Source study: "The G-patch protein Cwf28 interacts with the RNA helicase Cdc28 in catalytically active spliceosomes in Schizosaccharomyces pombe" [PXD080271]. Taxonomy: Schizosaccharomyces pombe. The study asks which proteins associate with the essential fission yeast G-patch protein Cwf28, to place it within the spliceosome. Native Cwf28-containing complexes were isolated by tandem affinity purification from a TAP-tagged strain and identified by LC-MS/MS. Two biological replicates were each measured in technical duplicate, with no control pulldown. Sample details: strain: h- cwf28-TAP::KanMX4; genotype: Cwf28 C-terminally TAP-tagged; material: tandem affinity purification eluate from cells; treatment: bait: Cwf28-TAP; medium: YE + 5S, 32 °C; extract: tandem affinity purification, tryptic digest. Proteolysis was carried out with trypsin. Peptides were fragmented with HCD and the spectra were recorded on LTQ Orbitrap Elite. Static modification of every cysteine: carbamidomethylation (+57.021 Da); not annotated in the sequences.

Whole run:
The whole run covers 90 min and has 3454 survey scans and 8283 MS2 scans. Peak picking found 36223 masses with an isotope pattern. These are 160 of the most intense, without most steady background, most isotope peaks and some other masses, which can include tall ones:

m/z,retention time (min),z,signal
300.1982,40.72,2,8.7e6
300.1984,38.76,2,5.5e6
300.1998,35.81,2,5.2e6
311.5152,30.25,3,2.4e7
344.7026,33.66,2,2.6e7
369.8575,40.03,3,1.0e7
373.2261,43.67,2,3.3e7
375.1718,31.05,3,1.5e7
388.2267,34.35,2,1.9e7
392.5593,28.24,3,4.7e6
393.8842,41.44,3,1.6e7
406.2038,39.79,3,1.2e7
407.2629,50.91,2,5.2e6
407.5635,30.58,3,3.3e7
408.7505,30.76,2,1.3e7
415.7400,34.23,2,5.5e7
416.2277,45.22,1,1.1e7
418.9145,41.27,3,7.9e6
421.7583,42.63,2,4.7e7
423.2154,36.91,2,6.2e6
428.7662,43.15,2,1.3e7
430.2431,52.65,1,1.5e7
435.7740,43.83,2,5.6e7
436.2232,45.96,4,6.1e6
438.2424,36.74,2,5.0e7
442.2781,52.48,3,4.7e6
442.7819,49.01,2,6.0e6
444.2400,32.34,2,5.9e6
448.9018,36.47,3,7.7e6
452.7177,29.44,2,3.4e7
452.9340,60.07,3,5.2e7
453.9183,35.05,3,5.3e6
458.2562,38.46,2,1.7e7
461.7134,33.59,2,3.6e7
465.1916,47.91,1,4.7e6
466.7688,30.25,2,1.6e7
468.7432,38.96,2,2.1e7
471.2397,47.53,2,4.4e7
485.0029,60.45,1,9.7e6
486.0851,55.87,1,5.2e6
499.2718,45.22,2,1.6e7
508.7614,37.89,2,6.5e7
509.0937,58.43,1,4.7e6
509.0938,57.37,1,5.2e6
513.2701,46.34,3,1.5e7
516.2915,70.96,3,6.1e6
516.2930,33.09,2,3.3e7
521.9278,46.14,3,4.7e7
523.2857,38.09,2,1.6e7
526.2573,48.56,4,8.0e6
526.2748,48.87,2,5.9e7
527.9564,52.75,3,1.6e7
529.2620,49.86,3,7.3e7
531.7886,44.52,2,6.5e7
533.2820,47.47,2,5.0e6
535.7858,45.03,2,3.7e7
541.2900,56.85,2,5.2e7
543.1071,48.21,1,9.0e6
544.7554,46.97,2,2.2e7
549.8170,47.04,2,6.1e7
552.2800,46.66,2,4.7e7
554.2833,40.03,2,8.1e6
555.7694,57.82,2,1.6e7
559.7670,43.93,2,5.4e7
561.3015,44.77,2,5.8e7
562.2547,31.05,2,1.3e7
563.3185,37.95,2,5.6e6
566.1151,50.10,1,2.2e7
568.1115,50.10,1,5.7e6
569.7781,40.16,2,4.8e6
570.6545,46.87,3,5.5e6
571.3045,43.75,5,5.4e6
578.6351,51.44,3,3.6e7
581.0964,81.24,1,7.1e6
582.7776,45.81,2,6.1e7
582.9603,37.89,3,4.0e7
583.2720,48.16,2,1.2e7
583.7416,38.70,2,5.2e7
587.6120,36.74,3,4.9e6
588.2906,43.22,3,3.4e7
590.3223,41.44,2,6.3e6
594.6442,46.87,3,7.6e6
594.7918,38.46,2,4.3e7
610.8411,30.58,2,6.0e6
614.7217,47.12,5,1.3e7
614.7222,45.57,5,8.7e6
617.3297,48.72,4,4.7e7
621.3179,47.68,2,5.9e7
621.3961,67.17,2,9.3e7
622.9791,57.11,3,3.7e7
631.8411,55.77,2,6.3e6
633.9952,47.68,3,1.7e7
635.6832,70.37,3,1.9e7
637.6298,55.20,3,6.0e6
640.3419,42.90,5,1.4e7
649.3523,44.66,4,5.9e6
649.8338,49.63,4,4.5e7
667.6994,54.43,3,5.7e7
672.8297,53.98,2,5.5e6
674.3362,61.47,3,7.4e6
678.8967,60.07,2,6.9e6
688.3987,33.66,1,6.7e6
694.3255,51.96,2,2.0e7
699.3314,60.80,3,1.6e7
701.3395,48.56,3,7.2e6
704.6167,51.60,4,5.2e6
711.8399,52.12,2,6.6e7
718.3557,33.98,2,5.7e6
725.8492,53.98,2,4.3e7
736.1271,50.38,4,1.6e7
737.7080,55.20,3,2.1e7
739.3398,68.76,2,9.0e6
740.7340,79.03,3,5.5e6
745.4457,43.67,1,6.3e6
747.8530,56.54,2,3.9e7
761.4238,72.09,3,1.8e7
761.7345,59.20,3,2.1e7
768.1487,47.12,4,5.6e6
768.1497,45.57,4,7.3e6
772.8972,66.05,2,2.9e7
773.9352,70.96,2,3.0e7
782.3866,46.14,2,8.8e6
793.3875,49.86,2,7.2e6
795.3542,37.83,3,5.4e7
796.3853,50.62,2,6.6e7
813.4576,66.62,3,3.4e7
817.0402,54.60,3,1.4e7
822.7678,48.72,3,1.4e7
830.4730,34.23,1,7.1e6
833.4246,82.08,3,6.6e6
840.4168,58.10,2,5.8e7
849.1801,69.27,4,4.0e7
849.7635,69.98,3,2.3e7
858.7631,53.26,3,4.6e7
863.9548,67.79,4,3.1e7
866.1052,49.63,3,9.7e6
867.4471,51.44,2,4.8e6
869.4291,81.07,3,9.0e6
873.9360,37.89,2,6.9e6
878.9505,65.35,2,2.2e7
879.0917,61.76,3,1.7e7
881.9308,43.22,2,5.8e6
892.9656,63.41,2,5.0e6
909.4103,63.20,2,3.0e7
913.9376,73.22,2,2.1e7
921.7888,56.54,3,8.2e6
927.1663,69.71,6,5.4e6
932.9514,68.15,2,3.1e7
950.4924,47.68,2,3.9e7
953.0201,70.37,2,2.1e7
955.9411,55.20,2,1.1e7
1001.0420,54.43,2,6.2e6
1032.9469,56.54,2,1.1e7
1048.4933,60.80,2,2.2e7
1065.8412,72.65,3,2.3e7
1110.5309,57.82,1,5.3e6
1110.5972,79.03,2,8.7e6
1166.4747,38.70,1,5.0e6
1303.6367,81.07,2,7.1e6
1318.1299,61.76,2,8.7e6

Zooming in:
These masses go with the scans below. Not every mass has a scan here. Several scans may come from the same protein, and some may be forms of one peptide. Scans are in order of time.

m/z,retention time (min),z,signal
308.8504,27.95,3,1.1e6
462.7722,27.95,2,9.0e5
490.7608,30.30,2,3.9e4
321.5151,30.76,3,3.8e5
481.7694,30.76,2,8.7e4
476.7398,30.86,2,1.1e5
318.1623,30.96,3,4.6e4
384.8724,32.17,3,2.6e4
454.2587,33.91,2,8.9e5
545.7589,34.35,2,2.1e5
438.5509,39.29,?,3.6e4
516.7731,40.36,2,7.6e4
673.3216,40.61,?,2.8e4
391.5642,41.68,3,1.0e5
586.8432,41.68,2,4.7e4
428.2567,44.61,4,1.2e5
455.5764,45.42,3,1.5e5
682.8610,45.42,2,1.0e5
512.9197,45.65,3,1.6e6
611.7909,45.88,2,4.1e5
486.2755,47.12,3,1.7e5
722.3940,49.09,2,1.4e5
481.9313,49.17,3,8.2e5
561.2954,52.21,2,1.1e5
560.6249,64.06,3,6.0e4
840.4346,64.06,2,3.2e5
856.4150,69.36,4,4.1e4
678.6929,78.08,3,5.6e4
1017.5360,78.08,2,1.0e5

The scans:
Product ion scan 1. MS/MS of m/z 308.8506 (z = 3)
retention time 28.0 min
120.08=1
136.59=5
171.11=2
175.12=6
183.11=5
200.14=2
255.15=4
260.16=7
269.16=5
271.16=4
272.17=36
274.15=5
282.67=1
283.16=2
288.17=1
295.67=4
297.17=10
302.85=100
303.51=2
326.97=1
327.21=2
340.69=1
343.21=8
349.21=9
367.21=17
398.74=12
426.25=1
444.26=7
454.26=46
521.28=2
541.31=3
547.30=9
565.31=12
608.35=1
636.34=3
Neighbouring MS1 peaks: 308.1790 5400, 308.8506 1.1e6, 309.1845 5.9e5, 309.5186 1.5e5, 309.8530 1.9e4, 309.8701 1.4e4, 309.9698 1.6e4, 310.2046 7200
Plausible peptides:
1. QVRPTAPR (confident)
Marked peaks: 302.85 = precursor-H2O³⁺, 272.17 = y_2, 367.21 = b_3-NH3, 565.31 = b_5-NH3, 398.74 = y_7²⁺, 349.21 = y_6²⁺, 343.21 = y_3, 444.26 = y_4, 175.12 = y_1, 136.59 = y_2²⁺, 271.16 = y_5²⁺, 255.15 = y_2-NH3, 636.34 = b_6-NH3, 541.31 = y_5, 283.16 = b_5-NH3²⁺, 200.14 = a_2, 426.25 = y_4-H2O, 340.69 = y_6-NH3²⁺, 282.67 = b_5-H2O²⁺

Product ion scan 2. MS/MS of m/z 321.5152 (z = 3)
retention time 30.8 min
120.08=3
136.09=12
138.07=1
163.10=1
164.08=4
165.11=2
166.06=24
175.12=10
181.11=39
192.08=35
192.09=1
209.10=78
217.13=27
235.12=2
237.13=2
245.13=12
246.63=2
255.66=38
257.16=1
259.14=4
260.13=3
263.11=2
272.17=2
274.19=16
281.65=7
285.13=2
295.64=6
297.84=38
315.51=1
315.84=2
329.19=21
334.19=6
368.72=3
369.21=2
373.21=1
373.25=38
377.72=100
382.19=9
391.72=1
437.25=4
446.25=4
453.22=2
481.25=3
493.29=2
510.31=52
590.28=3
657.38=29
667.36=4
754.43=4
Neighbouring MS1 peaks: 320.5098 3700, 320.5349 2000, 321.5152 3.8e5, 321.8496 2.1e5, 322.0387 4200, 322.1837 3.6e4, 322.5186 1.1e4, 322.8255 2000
Plausible peptides:
1. AHPFHVVR (confident)
Marked peaks: 377.72 = y_6²⁺, 209.10 = b_2, 510.31 = y_4, 181.11 = a_2, 373.25 = y_3, 255.66 = y_4²⁺, 297.84 = y_7³⁺, 657.38 = y_5, 217.13 = internal PF-CO, 329.19 = y_5²⁺, 274.19 = y_2, 245.13 = internal PF, 175.12 = y_1, 382.19 = internal HPF, 295.64 = b_5²⁺, 446.25 = y_7²⁺, 754.43 = y_6, 120.08 = Imm-F, 481.25 = internal PFHV, 590.28 = b_5, 235.12 = internal HP, 285.13 = internal FH, 493.29 = y_4-NH3, 315.84 = precursor-NH3³⁺, 237.13 = internal HV, 453.22 = b_4, 257.16 = y_2-NH3, 315.51 = precursor-H2O³⁺

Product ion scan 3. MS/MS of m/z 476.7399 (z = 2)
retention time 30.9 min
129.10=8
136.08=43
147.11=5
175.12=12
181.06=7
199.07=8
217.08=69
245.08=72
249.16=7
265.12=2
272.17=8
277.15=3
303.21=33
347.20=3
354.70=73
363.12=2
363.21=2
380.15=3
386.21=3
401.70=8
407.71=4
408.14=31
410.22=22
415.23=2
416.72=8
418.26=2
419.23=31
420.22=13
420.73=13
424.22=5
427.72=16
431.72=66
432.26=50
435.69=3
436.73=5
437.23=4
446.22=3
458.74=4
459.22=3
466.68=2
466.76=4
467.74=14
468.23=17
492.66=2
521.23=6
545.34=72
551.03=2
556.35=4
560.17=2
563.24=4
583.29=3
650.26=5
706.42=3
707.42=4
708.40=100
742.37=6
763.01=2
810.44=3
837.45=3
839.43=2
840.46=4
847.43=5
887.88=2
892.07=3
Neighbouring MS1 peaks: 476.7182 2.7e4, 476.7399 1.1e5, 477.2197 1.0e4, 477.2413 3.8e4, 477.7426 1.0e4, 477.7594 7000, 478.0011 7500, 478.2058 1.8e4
Plausible peptides:
1. DEYIEKR (confident)
Marked peaks: 708.40 = y_5, 354.70 = y_5²⁺, 545.34 = y_4, 245.08 = b_2, 217.08 = a_2, 432.26 = y_3, 136.08 = Imm-Y, 303.21 = y_2, 419.23 = y_6²⁺, 408.14 = b_3, 410.22 = y_6-H2O²⁺, 468.23 = precursor-NH3²⁺, 467.74 = precursor-H2O²⁺, 175.12 = y_1, 249.16 = internal YI-CO, 521.23 = b_4, 650.26 = b_5, 837.45 = y_6, 277.15 = internal YI, 380.15 = a_3, 415.23 = y_3-NH3

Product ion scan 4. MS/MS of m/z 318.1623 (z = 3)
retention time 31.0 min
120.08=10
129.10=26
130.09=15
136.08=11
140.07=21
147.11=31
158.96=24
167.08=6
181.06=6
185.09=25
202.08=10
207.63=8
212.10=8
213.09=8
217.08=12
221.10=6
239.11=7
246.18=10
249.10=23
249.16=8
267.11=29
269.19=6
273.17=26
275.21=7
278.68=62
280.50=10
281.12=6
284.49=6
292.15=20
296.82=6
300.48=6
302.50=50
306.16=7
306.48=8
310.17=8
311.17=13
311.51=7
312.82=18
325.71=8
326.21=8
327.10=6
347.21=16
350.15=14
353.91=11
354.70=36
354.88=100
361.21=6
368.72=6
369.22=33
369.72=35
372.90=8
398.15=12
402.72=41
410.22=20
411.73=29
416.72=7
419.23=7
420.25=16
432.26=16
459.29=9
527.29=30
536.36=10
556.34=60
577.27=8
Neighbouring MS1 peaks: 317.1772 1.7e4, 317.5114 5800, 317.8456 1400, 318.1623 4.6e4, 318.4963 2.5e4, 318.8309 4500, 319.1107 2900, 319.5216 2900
The same neutral mass as scan 3, in a different charge state and at about the same time. Recurring here: that scan's y_3, y_5²⁺ and y_6²⁺.
Plausible peptides:
1. DEYIEKR (probable)
Marked peaks: 354.70 = y_5²⁺, 273.17 = y_4²⁺, 410.22 = y_6-H2O²⁺, 432.26 = y_3, 217.08 = a_2, 136.08 = Imm-Y, 207.63 = y_3-H2O²⁺, 419.23 = y_6²⁺

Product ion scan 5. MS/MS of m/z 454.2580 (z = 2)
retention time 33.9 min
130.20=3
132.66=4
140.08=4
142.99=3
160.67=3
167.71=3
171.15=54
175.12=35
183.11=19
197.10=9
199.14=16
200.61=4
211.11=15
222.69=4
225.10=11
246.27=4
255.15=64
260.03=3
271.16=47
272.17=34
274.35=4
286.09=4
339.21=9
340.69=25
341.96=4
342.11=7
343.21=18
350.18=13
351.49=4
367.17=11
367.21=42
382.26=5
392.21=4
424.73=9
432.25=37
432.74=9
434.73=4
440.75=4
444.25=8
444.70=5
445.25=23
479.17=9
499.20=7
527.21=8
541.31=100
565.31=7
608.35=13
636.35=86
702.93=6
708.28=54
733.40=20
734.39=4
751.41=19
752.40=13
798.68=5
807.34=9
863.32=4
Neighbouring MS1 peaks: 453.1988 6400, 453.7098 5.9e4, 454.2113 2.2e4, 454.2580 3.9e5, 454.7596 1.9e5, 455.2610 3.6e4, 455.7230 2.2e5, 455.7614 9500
Compared with scan 1, the neutral mass is about 17.03 Da lighter. Shared peaks include that scan's y_1, y_2, y_3, y_4, y_5 and y_5²⁺.
Plausible peptides:
1. (pyro)-QVRPTAPR (confident)
Marked peaks: 541.31 = y_5, 636.35 = b_6, 255.15 = y_2-NH3, 271.16 = y_5²⁺, 367.21 = b_3, 175.12 = y_1, 272.17 = y_2, 340.69 = y_6-NH3²⁺, 445.25 = precursor-H2O²⁺, 733.40 = b_7, 183.11 = a_2, 343.21 = y_3, 211.11 = b_2, 350.18 = b_3-NH3, 608.35 = a_6, 339.21 = a_3, 444.25 = y_4, 565.31 = b_5

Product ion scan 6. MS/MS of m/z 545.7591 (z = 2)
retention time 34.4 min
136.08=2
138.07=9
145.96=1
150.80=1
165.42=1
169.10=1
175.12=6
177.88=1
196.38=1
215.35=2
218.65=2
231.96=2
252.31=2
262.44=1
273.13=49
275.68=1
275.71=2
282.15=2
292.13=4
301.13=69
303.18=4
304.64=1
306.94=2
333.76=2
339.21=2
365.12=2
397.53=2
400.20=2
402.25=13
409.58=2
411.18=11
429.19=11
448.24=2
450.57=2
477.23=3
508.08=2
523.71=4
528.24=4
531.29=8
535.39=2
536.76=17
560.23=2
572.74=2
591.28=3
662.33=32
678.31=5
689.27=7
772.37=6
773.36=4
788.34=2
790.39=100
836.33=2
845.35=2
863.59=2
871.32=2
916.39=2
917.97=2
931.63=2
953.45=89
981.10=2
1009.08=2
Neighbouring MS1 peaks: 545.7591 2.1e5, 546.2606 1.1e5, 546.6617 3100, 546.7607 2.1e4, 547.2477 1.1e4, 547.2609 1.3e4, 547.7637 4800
Plausible peptides:
1. HYQMEVGAR (confident)
Marked peaks: 790.39 = y_7, 953.45 = y_8, 301.13 = b_2, 273.13 = a_2, 662.33 = y_6, 536.76 = precursor-H2O²⁺, 402.25 = y_4, 411.18 = b_3-H2O, 429.19 = b_3, 531.29 = y_5, 689.27 = b_5, 175.12 = y_1, 772.37 = y_7-H2O, 773.36 = y_7-NH3, 292.13 = internal YQ, 303.18 = y_3, 477.23 = y_8²⁺, 788.34 = b_6, 136.08 = Imm-Y, 916.39 = b_8, 560.23 = b_4

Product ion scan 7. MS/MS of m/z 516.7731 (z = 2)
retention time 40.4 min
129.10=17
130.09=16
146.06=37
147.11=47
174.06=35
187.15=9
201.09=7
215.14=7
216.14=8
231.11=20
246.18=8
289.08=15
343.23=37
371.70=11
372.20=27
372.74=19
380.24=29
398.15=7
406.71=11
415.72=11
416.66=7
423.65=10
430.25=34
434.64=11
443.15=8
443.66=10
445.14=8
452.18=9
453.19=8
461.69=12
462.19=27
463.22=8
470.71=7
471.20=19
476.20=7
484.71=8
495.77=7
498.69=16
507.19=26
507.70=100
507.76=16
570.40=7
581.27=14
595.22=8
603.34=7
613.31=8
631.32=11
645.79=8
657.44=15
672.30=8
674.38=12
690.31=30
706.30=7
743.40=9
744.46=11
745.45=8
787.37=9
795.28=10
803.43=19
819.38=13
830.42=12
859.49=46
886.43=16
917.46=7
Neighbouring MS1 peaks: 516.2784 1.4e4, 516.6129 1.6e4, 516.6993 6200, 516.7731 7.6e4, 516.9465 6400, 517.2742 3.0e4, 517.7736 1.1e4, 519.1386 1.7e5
Plausible peptides:
1. (ac)-MDSSKVPVK (confident)
Marked peaks: 147.11 = y_1, 859.49 = y_8, 146.06 = a_1, 343.23 = y_3, 174.06 = b_1, 430.25 = y_8²⁺, 690.31 = b_6, 372.74 = y_7²⁺, 129.10 = y_1-H2O, 886.43 = b_8, 130.09 = y_1-NH3, 507.76 = precursor-H2O²⁺, 289.08 = b_2, 744.46 = y_7, 787.37 = b_7, 216.14 = internal SK, 246.18 = y_2, 672.30 = b_6-H2O, 445.14 = b_4-H2O, 570.40 = y_5
Probably co-isolated: KWQSTIEANQTIK (3+, m/z 516.28): 603.34 = y_5, 631.32 = b_5, 674.38 = y_6, 803.43 = y_7

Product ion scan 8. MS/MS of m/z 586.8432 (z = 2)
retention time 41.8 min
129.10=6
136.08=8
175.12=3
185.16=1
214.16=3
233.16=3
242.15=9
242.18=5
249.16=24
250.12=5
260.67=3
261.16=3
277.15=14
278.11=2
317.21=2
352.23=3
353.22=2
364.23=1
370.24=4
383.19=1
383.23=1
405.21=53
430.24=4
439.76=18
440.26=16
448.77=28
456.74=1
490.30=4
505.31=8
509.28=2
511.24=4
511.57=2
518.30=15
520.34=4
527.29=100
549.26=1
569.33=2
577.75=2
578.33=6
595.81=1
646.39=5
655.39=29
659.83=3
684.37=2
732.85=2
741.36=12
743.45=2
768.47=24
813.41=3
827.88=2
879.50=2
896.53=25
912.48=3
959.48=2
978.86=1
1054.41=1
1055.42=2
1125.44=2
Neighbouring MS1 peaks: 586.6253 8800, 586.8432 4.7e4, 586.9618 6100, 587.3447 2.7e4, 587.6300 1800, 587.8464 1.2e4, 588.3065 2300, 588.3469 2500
Plausible peptides:
1. YIQLKPPGTR (confident)
Marked peaks: 527.29 = y_5, 405.21 = b_3, 655.39 = y_6, 448.77 = y_8²⁺, 896.53 = y_8, 768.47 = y_7, 249.16 = a_2, 439.76 = y_8-H2O²⁺, 440.26 = b_8-H2O²⁺, 518.30 = b_4, 277.15 = b_2, 242.15 = internal IQ, 505.31 = y_9²⁺, 136.08 = Imm-Y, 578.33 = precursor-NH3²⁺, 242.18 = internal LK, 646.39 = b_5, 370.24 = internal QLK, 430.24 = y_4, 175.12 = y_1, 214.16 = internal IQ-CO, 879.50 = b_8-H2O, 743.45 = b_6, 509.28 = y_5-H2O

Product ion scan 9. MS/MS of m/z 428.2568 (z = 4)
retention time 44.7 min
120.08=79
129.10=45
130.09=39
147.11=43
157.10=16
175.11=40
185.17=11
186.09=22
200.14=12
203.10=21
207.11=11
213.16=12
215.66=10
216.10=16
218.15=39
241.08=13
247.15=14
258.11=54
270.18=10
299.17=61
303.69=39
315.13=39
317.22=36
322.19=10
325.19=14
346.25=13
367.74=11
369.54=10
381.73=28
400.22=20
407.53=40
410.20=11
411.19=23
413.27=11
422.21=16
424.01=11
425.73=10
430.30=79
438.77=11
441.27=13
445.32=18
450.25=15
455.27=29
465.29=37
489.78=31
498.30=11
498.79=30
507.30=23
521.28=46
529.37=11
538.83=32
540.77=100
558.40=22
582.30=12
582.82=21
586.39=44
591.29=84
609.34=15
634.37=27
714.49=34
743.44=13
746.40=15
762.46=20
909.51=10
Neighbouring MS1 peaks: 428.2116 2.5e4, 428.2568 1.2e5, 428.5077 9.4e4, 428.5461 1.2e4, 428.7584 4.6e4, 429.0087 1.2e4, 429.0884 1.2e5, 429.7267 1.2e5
Plausible peptides:
1. KAIHQALFSQGVLVAK (possible)
2. AIHQALFSQGVLVAKK (possible)
More than one peptide fits the precursor and some of the fragments.
Marked peaks (top candidate): 430.30 = y_4, 120.08 = Imm-F, 129.10 = y_1-H2O, 586.39 = y_6, 147.11 = y_1, 218.15 = y_2, 130.09 = y_1-NH3, 317.22 = y_3, 489.78 = b_9-H2O²⁺, 498.79 = b_9²⁺, 455.27 = b_8²⁺, 381.73 = b_7²⁺, 582.82 = b_11-NH3²⁺, 762.46 = b_7, 450.25 = internal AIHQ, 325.19 = b_6²⁺, 200.14 = b_2, 529.37 = y_5, 424.01 = precursor-NH3⁴⁺, 498.30 = b_14³⁺, 270.18 = internal GVL, 215.66 = y_4²⁺, 322.19 = internal AIH

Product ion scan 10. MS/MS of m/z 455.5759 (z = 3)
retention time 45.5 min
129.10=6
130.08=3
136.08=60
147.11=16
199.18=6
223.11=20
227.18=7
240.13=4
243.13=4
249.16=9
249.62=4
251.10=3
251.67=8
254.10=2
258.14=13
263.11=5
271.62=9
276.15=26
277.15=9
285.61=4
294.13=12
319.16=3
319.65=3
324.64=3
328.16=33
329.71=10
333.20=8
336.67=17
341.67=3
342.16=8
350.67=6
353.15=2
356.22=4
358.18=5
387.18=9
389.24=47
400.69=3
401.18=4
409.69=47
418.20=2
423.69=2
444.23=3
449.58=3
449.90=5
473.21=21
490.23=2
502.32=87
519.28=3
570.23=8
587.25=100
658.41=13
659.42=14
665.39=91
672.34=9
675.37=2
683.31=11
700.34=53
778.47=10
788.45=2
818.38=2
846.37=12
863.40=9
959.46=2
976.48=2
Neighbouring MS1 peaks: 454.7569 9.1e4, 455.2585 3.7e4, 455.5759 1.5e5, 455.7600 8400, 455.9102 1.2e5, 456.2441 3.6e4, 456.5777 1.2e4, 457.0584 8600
Plausible peptides:
1. SRNDNLYLLEK (confident)
Marked peaks: 587.25 = b_5, 665.39 = y_5, 502.32 = y_4, 136.08 = Imm-Y, 700.34 = b_6, 389.24 = y_3, 276.15 = y_2, 473.21 = b_4, 147.11 = y_1, 258.14 = y_2-H2O, 846.37 = b_7-NH3, 294.13 = b_5²⁺, 683.31 = b_6-NH3, 778.47 = y_6, 249.16 = internal LY-CO, 277.15 = internal LY, 863.40 = b_7, 672.34 = a_6, 570.23 = b_5-NH3, 342.16 = b_6-NH3²⁺, 251.67 = y_4²⁺, 333.20 = y_5²⁺, 227.18 = internal LL, 199.18 = internal LL-CO, 129.10 = y_1-H2O, 350.67 = b_6²⁺, 449.90 = precursor-NH3³⁺, 358.18 = b_3, 285.61 = b_5-NH3²⁺, 356.22 = internal LLE, 243.13 = internal LE, 341.67 = b_6-H2O²⁺, 130.08 = y_1-NH3, 519.28 = internal YLLE, 449.58 = precursor-H2O³⁺, 976.48 = b_8, 423.69 = b_7-NH3²⁺, 959.46 = b_8-NH3

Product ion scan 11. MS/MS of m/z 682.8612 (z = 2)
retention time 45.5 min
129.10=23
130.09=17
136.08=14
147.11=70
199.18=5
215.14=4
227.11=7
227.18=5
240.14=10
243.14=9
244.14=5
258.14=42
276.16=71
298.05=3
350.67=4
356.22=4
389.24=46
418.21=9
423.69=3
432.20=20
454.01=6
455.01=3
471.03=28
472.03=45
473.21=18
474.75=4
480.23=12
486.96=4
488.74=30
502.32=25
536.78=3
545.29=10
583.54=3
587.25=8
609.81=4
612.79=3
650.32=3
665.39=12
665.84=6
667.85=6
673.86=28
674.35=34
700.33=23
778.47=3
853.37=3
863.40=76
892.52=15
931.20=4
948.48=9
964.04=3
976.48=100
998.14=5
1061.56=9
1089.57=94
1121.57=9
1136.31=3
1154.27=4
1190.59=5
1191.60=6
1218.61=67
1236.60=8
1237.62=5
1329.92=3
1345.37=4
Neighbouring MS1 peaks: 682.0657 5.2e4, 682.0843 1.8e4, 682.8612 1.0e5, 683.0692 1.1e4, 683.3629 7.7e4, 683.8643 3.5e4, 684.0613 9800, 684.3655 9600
Same neutral mass as scan 10, at another charge and at about the same time. The peaks in common include scan 10's b_6²⁺, b_7, b_8, y_1, y_2, y_3, y_4 and y_6.
Plausible peptides:
1. SRNDNLYLLEK (confident)
Marked peaks: 976.48 = b_8, 1089.57 = b_9, 863.40 = b_7, 276.16 = y_2, 147.11 = y_1, 1218.61 = b_10, 389.24 = y_3, 258.14 = y_2-H2O, 674.35 = precursor-NH3²⁺, 488.74 = b_8²⁺, 673.86 = precursor-H2O²⁺, 502.32 = y_4, 700.33 = b_6, 129.10 = y_1-H2O, 432.20 = b_7²⁺, 473.21 = b_4, 130.09 = y_1-NH3, 136.08 = Imm-Y, 480.23 = b_8-NH3²⁺, 545.29 = b_9²⁺, 1121.57 = y_9, 243.14 = internal LE, 948.48 = a_8, 587.25 = b_5, 227.11 = b_2-NH3, 227.18 = internal LL, 244.14 = b_2, 199.18 = internal LL-CO, 356.22 = internal LLE, 609.81 = b_10²⁺, 350.67 = b_6²⁺, 215.14 = internal LE-CO, 423.69 = b_7-NH3²⁺, 778.47 = y_6

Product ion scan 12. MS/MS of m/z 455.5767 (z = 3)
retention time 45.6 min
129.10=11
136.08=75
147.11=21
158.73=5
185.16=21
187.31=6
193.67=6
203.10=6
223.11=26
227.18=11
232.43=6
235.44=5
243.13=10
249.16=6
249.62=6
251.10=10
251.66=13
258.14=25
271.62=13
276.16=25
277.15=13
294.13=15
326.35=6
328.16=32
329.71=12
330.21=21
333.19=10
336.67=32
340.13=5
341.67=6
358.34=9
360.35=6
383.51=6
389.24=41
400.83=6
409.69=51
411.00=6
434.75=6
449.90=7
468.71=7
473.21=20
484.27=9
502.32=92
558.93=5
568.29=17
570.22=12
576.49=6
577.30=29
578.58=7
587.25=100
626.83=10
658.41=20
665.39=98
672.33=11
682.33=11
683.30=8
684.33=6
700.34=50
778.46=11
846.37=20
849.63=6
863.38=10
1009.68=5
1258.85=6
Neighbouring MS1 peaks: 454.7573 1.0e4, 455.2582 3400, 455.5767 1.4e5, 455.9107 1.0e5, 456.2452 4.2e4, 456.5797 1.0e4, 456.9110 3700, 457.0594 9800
The same neutral mass as scan 11, at another charge and at about the same time. Recurring here: scan 11's b_4, b_5, b_6, y_1, y_2, y_3, y_4 and y_6.
Plausible peptides:
1. SRNDNLYLLEK (confident)
Marked peaks: 587.25 = b_5, 665.39 = y_5, 502.32 = y_4, 136.08 = Imm-Y, 700.34 = b_6, 389.24 = y_3, 258.14 = y_2-H2O, 276.16 = y_2, 147.11 = y_1, 846.37 = b_7-NH3, 473.21 = b_4, 294.13 = b_5²⁺, 277.15 = internal LY, 251.66 = y_4²⁺, 570.22 = b_5-NH3, 129.10 = y_1-H2O, 227.18 = internal LL, 778.46 = y_6, 682.33 = b_6-H2O, 243.13 = internal LE, 333.19 = y_5²⁺, 683.30 = b_6-NH3, 449.90 = precursor-NH3³⁺, 341.67 = b_6-H2O²⁺, 249.16 = internal LY-CO

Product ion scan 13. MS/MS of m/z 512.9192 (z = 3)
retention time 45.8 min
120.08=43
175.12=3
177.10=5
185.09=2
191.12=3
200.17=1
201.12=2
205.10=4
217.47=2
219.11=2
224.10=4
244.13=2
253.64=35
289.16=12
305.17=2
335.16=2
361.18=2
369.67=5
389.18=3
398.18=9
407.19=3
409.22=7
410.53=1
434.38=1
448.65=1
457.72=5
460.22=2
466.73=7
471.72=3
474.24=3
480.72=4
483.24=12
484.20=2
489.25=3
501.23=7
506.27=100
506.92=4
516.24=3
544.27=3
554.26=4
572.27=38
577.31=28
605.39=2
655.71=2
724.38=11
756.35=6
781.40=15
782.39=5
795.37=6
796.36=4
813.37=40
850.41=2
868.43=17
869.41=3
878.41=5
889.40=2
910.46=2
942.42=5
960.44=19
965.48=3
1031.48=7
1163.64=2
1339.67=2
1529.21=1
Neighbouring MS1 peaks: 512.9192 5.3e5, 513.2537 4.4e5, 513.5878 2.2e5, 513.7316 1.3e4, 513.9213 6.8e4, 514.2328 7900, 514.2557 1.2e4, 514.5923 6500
Plausible peptides:
1. KDEGAAPSGFAPSFR (confident)
Marked peaks: 506.27 = y_4, 120.08 = Imm-F, 813.37 = b_9, 572.27 = b_6, 253.64 = y_4²⁺, 577.31 = y_5, 960.44 = b_10, 868.43 = y_8, 781.40 = y_7, 483.24 = y_9²⁺, 289.16 = y_5²⁺, 724.38 = y_6, 398.18 = b_9-H2O²⁺, 501.23 = b_5, 1031.48 = b_11, 409.22 = y_3, 756.35 = b_8, 795.37 = b_9-H2O, 942.42 = b_10-H2O, 177.10 = internal GF-CO, 369.67 = b_8-H2O²⁺, 554.26 = b_6-H2O, 480.72 = b_10²⁺, 506.92 = precursor-H2O³⁺, 205.10 = internal GF, 471.72 = b_10-H2O²⁺, 407.19 = b_9²⁺, 389.18 = internal PSGF, 544.27 = a_6, 516.24 = b_11²⁺, 965.48 = y_9, 175.12 = y_1, 191.12 = internal FA-CO, 489.25 = y_4-NH3, 474.24 = y_9-H2O²⁺, 219.11 = internal FA, 244.13 = b_2, 185.09 = internal PS, 460.22 = internal PSGFA, 484.20 = b_5-NH3, 335.16 = b_7²⁺

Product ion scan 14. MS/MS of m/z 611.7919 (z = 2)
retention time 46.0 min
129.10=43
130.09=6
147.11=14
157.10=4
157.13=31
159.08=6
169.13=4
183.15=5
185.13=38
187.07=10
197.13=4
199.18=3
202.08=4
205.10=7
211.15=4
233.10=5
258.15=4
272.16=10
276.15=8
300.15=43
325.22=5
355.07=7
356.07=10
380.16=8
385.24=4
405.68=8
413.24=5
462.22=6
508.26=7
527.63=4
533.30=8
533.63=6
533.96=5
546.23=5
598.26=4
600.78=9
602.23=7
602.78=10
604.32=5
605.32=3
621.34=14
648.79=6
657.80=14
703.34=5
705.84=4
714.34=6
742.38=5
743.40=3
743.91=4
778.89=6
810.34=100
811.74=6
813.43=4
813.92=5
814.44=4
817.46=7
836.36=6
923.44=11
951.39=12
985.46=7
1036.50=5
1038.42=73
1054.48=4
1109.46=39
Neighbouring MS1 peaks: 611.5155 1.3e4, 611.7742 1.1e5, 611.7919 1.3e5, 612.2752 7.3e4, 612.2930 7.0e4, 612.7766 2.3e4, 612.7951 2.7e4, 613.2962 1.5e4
Plausible peptides:
1. GEIIPDGCYAK (confident)
Marked peaks: 810.34 = y_7, 129.10 = y_1-H2O, 300.15 = b_3, 147.11 = y_1, 923.44 = y_8, 272.16 = a_3, 602.78 = precursor-H2O²⁺, 187.07 = b_2, 405.68 = y_7²⁺, 130.09 = y_1-NH3, 159.08 = a_2, 462.22 = y_8²⁺, 413.24 = b_4, 385.24 = a_4, 598.26 = y_5

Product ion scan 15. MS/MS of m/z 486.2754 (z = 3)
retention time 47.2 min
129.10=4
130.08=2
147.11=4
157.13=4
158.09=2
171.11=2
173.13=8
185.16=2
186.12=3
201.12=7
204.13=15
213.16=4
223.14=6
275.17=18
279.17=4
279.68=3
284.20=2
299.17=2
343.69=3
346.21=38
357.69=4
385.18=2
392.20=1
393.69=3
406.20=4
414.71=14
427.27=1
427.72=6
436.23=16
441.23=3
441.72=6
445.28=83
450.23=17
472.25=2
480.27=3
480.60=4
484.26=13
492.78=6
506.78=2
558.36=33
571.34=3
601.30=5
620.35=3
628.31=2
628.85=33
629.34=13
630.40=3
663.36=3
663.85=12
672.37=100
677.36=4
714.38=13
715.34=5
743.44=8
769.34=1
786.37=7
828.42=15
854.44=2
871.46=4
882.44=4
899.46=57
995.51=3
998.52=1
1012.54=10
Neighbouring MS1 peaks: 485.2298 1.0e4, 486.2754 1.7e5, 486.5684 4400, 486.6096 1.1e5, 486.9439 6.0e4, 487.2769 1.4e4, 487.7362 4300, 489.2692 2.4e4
Plausible peptides:
1. LSDRLENAIVAAGK (confident)
Marked peaks: 672.37 = y_13²⁺, 445.28 = y_5, 899.46 = b_8, 346.21 = y_4, 628.85 = y_12²⁺, 558.36 = y_6, 275.17 = y_3, 450.23 = b_8²⁺, 828.42 = b_7, 204.13 = y_2, 414.71 = b_7²⁺, 714.38 = b_6, 663.85 = y_13-NH3²⁺, 1012.54 = b_9, 743.44 = y_8, 173.13 = a_2, 201.12 = b_2, 441.72 = b_8-NH3²⁺, 223.14 = y_5²⁺, 147.11 = y_1, 871.46 = a_8, 357.69 = b_6²⁺, 480.60 = precursor-NH3³⁺, 129.10 = y_1-H2O, 213.16 = internal IV, 406.20 = b_7-NH3²⁺, 571.34 = y_11²⁺, 279.68 = y_6²⁺, 186.12 = y_2-H2O, 480.27 = precursor-H2O³⁺, 995.51 = b_9-NH3, 441.23 = b_8-H2O²⁺, 663.36 = y_13-H2O²⁺, 171.11 = internal VA, 185.16 = internal IV-CO, 472.25 = b_4, 299.17 = internal NAI, 130.08 = y_1-NH3, 506.78 = b_9²⁺, 284.20 = internal AIV

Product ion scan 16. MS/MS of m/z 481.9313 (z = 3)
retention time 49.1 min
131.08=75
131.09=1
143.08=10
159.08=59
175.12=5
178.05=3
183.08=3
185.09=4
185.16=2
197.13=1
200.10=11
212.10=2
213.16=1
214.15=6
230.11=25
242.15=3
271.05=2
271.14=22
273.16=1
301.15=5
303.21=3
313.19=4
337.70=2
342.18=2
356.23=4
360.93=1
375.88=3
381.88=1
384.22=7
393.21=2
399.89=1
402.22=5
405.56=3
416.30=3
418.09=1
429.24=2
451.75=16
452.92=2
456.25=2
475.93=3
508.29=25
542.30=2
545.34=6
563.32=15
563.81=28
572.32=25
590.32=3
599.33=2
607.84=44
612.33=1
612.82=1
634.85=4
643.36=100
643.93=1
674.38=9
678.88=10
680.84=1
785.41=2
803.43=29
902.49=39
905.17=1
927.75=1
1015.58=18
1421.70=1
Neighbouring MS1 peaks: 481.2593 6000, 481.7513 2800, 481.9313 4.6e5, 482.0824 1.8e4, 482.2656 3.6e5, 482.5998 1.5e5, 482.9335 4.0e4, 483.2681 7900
Plausible peptides:
1. SAAAQIVEEELKR (confident)
Marked peaks: 643.36 = y_11²⁺, 131.08 = a_2, 159.08 = b_2, 607.84 = y_10²⁺, 902.49 = y_7, 803.43 = y_6, 563.81 = y_9-NH3²⁺, 572.32 = y_9²⁺, 230.11 = b_3, 508.29 = y_8²⁺, 271.14 = internal AAQ, 1015.58 = y_8, 451.75 = y_7²⁺, 563.32 = y_9-H2O²⁺, 200.10 = internal AQ, 678.88 = y_12²⁺, 143.08 = internal AA, 674.38 = y_5, 384.22 = internal AAQI, 545.34 = y_4, 214.15 = internal QI-CO, 402.22 = y_6²⁺, 175.12 = y_1, 301.15 = b_4, 313.19 = internal AQI, 634.85 = y_11-NH3²⁺, 405.56 = y_10³⁺, 242.15 = internal QI, 303.21 = y_2, 416.30 = y_3, 475.93 = precursor-H2O³⁺, 337.70 = y_5²⁺, 185.16 = internal IV-CO, 212.10 = b_3-H2O, 429.24 = y_11³⁺, 393.21 = y_6-H2O²⁺, 785.41 = y_6-H2O, 542.30 = b_6, 452.92 = y_12³⁺, 599.33 = y_10-NH3²⁺, 342.18 = internal AAAQ, 273.16 = a_4, 213.16 = internal IV

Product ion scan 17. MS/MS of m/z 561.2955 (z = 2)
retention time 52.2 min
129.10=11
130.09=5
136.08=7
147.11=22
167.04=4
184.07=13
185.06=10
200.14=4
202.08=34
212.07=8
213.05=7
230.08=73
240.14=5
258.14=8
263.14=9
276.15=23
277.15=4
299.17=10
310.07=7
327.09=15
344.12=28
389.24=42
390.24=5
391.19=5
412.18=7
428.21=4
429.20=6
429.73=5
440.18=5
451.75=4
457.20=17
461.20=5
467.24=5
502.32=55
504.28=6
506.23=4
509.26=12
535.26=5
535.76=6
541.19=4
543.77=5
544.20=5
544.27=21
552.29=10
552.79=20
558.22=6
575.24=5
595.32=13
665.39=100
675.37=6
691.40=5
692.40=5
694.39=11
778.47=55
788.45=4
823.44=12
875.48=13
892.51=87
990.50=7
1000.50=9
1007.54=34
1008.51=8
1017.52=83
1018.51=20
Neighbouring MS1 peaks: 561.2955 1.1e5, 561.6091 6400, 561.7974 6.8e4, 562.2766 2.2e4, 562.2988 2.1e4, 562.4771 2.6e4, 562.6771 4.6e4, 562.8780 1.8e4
Compared with scan 10, the neutral mass is about 243.13 Da lighter. Shared peaks include scan 10's y_1, y_2, y_3, y_4, y_5 and y_6. Moved by the same mass: that scan's b_4 to 230.08 (b_2 here), b_5 to 344.12 (b_3 here), b_6 to 457.20 (b_4 here).
Plausible peptides:
1. NDNLYLLEK (confident)
Marked peaks: 665.39 = y_5, 892.51 = y_7, 230.08 = b_2, 502.32 = y_4, 778.47 = y_6, 389.24 = y_3, 1007.54 = y_8, 202.08 = a_2, 344.12 = b_3, 276.15 = y_2, 147.11 = y_1, 552.79 = precursor-NH3²⁺, 457.20 = b_4, 327.09 = b_3-NH3, 875.48 = y_7-NH3, 129.10 = y_1-H2O, 552.29 = precursor-H2O²⁺, 258.14 = y_2-H2O, 212.07 = b_2-H2O, 136.08 = Imm-Y, 213.05 = b_2-NH3, 504.28 = y_8²⁺, 390.24 = internal LYL, 440.18 = b_4-NH3, 130.09 = y_1-NH3, 277.15 = internal LY, 506.23 = internal DNLY

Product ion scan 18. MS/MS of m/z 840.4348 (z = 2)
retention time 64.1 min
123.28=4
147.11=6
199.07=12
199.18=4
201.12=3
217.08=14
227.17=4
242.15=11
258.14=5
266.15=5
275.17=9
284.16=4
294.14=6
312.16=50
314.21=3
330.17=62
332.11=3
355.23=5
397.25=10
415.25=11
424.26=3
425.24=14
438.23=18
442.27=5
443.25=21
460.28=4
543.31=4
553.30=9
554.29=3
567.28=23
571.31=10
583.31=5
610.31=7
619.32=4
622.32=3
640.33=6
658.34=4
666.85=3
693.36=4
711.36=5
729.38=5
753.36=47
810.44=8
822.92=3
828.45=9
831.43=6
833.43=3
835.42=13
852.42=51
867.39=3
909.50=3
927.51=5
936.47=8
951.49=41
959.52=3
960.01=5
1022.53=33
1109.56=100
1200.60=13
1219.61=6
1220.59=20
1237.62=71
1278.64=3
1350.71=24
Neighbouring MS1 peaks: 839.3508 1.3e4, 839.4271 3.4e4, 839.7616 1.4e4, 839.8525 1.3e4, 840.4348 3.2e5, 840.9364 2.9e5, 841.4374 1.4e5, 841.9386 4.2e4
Plausible peptides:
1. ESLLQSAVVWEYQK (confident)
Marked peaks: 1109.56 = y_9, 1237.62 = y_10, 330.17 = b_3, 852.42 = y_6, 312.16 = b_3-H2O, 753.36 = y_5, 951.49 = y_7, 1022.53 = y_8, 1350.71 = y_11, 567.28 = y_4, 443.25 = b_4, 1220.59 = y_10-NH3, 438.23 = y_3, 217.08 = b_2, 425.24 = b_4-H2O, 199.07 = b_2-H2O, 242.15 = internal LQ, 415.25 = a_4, 571.31 = b_5, 553.30 = b_5-H2O, 828.45 = b_8, 275.17 = y_2, 810.44 = b_8-H2O, 610.31 = y_10-H2O²⁺, 640.33 = b_6-H2O, 147.11 = y_1, 1219.61 = y_10-H2O, 831.43 = precursor-H2O²⁺, 442.27 = internal SLLQ, 355.23 = internal LLQ, 927.51 = b_9, 711.36 = b_7-H2O, 729.38 = b_7, 258.14 = y_2-NH3, 658.34 = b_6, 199.18 = internal LL-CO, 619.32 = y_10²⁺, 227.17 = internal LL, 201.12 = internal SL, 909.50 = b_9-H2O, 666.85 = y_11-H2O²⁺, 314.21 = internal SLL

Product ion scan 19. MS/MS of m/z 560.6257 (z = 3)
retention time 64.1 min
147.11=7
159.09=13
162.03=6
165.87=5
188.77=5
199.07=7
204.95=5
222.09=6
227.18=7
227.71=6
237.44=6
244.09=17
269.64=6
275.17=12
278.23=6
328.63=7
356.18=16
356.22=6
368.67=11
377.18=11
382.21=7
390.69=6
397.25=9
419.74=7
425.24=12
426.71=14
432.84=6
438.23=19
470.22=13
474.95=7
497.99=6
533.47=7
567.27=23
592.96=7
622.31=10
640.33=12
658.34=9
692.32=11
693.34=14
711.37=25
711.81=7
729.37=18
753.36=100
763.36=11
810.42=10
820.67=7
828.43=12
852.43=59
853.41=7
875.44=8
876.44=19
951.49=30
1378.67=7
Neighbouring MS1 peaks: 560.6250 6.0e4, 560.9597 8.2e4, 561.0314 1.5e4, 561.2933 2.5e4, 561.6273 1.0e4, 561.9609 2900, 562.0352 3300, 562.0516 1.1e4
Same neutral mass as scan 18, in a different charge state and at about the same time. The peaks in common include that scan's b_8, y_1, y_2, y_3, y_4, y_5, y_6 and y_7.
Plausible peptides:
1. ESLLQSAVVWEYQK (confident)
Marked peaks: 753.36 = y_5, 852.43 = y_6, 951.49 = y_7, 711.37 = b_7-H2O, 567.27 = y_4, 438.23 = y_3, 729.37 = b_7, 426.71 = y_6²⁺, 159.09 = Imm-W, 275.17 = y_2, 425.24 = b_4-H2O, 640.33 = b_6-H2O, 828.43 = b_8, 377.18 = y_5²⁺, 368.67 = y_5-NH3²⁺, 810.42 = b_8-H2O, 658.34 = b_6, 147.11 = y_1, 199.07 = b_2-H2O

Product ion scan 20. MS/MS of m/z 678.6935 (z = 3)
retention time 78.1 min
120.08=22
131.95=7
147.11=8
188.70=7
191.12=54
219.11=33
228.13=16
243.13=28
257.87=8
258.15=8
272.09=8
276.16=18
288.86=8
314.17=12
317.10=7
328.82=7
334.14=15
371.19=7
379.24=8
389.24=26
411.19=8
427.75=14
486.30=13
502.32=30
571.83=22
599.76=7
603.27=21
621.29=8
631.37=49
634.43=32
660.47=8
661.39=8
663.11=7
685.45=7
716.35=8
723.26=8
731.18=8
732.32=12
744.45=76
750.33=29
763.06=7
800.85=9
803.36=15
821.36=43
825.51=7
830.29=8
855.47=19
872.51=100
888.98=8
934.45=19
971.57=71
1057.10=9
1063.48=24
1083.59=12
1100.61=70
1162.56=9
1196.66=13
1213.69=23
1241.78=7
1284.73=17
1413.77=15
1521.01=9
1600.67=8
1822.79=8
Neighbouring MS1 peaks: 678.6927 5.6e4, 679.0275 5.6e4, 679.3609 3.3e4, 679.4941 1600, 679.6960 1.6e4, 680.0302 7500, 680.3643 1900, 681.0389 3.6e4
Plausible peptides:
1. AFDSSLEALEVQLELLEK (confident)
Marked peaks: 872.51 = y_7, 744.45 = y_6, 971.57 = y_8, 1100.61 = y_9, 191.12 = a_2, 631.37 = y_5, 821.36 = b_8, 219.11 = b_2, 502.32 = y_4, 750.33 = b_7, 243.13 = internal LE, 389.24 = y_3, 1063.48 = b_10, 1213.69 = y_10, 120.08 = Imm-F, 603.27 = b_6-H2O, 855.47 = y_7-NH3, 934.45 = b_9, 276.16 = y_2, 1284.73 = y_11, 228.13 = internal VQ, 1413.77 = y_12, 334.14 = b_3, 803.36 = b_8-H2O, 427.75 = y_7-H2O²⁺, 486.30 = y_8²⁺, 1196.66 = y_10-NH3, 1083.59 = y_9-NH3, 732.32 = b_7-H2O, 314.17 = internal LEA, 1162.56 = b_11, 258.15 = y_2-H2O, 621.29 = b_6, 147.11 = y_1, 371.19 = internal QLE

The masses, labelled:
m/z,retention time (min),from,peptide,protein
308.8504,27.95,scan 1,QVRPTAPR,rps1001
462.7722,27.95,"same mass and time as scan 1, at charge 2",QVRPTAPR,rps1001
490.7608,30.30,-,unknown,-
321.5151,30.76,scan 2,AHPFHVVR,rpl1001 (or a close relative)
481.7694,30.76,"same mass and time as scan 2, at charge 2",AHPFHVVR,rpl1001 (or a close relative)
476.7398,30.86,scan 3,DEYIEKR,rpl1001 (or a close relative)
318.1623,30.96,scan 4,DEYIEKR,rpl1001 (or a close relative)
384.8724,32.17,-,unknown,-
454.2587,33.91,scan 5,(pyro)-QVRPTAPR,rps1001
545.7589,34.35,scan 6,HYQMEVGAR,cwf7
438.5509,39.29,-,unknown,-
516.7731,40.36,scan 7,(ac)-MDSSKVPVK,rps2801
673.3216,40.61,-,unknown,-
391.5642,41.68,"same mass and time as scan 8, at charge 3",YIQLKPPGTR,cwf7
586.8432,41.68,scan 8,YIQLKPPGTR,cwf7
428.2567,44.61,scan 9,KAIHQALFSQGVLVAK (uncertain),"rps1001, if the peptide is right"
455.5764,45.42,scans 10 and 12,SRNDNLYLLEK,cwf7
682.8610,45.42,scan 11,SRNDNLYLLEK,cwf7
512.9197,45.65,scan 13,KDEGAAPSGFAPSFR,rps1001
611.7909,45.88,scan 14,GEIIPDGCYAK,rpl1001 (or a close relative)
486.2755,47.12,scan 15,LSDRLENAIVAAGK,cwf7
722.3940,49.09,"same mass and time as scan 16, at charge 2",SAAAQIVEEELKR,cwf7
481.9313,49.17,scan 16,SAAAQIVEEELKR,cwf7
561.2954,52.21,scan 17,NDNLYLLEK,cwf7
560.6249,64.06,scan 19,ESLLQSAVVWEYQK,cwf7
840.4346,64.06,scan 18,ESLLQSAVVWEYQK,cwf7
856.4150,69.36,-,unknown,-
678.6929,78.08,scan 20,AFDSSLEALEVQLELLEK,cwf7
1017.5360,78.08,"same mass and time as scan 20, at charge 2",AFDSSLEALEVQLELLEK,cwf7

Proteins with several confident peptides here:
- Scans 1, 5 and 13: 2 peptides of Small ribosomal subunit protein eS10A (rps1001, O14112). These scans cover residues 94-101 and 123-137 of its 144 residues. Scan 9 may belong here too.
- Scans 2, 3, 4 and 14: 3 peptides of Large ribosomal subunit protein uL16A (rpl1001, Q09127). These scans cover residues 91-98, 179-185 and 188-198 of its 221 residues. Each could also come from a close relative.
- Scans 6, 8, 10, 11, 12, 15, 16, 17, 18, 19 and 20: 8 peptides of Pre-mRNA-splicing factor cwf7 (cwf7, Q9USV3). These scans cover residues 23-35, 55-68, 80-114, 119-136 and 154-162 of its 187 residues.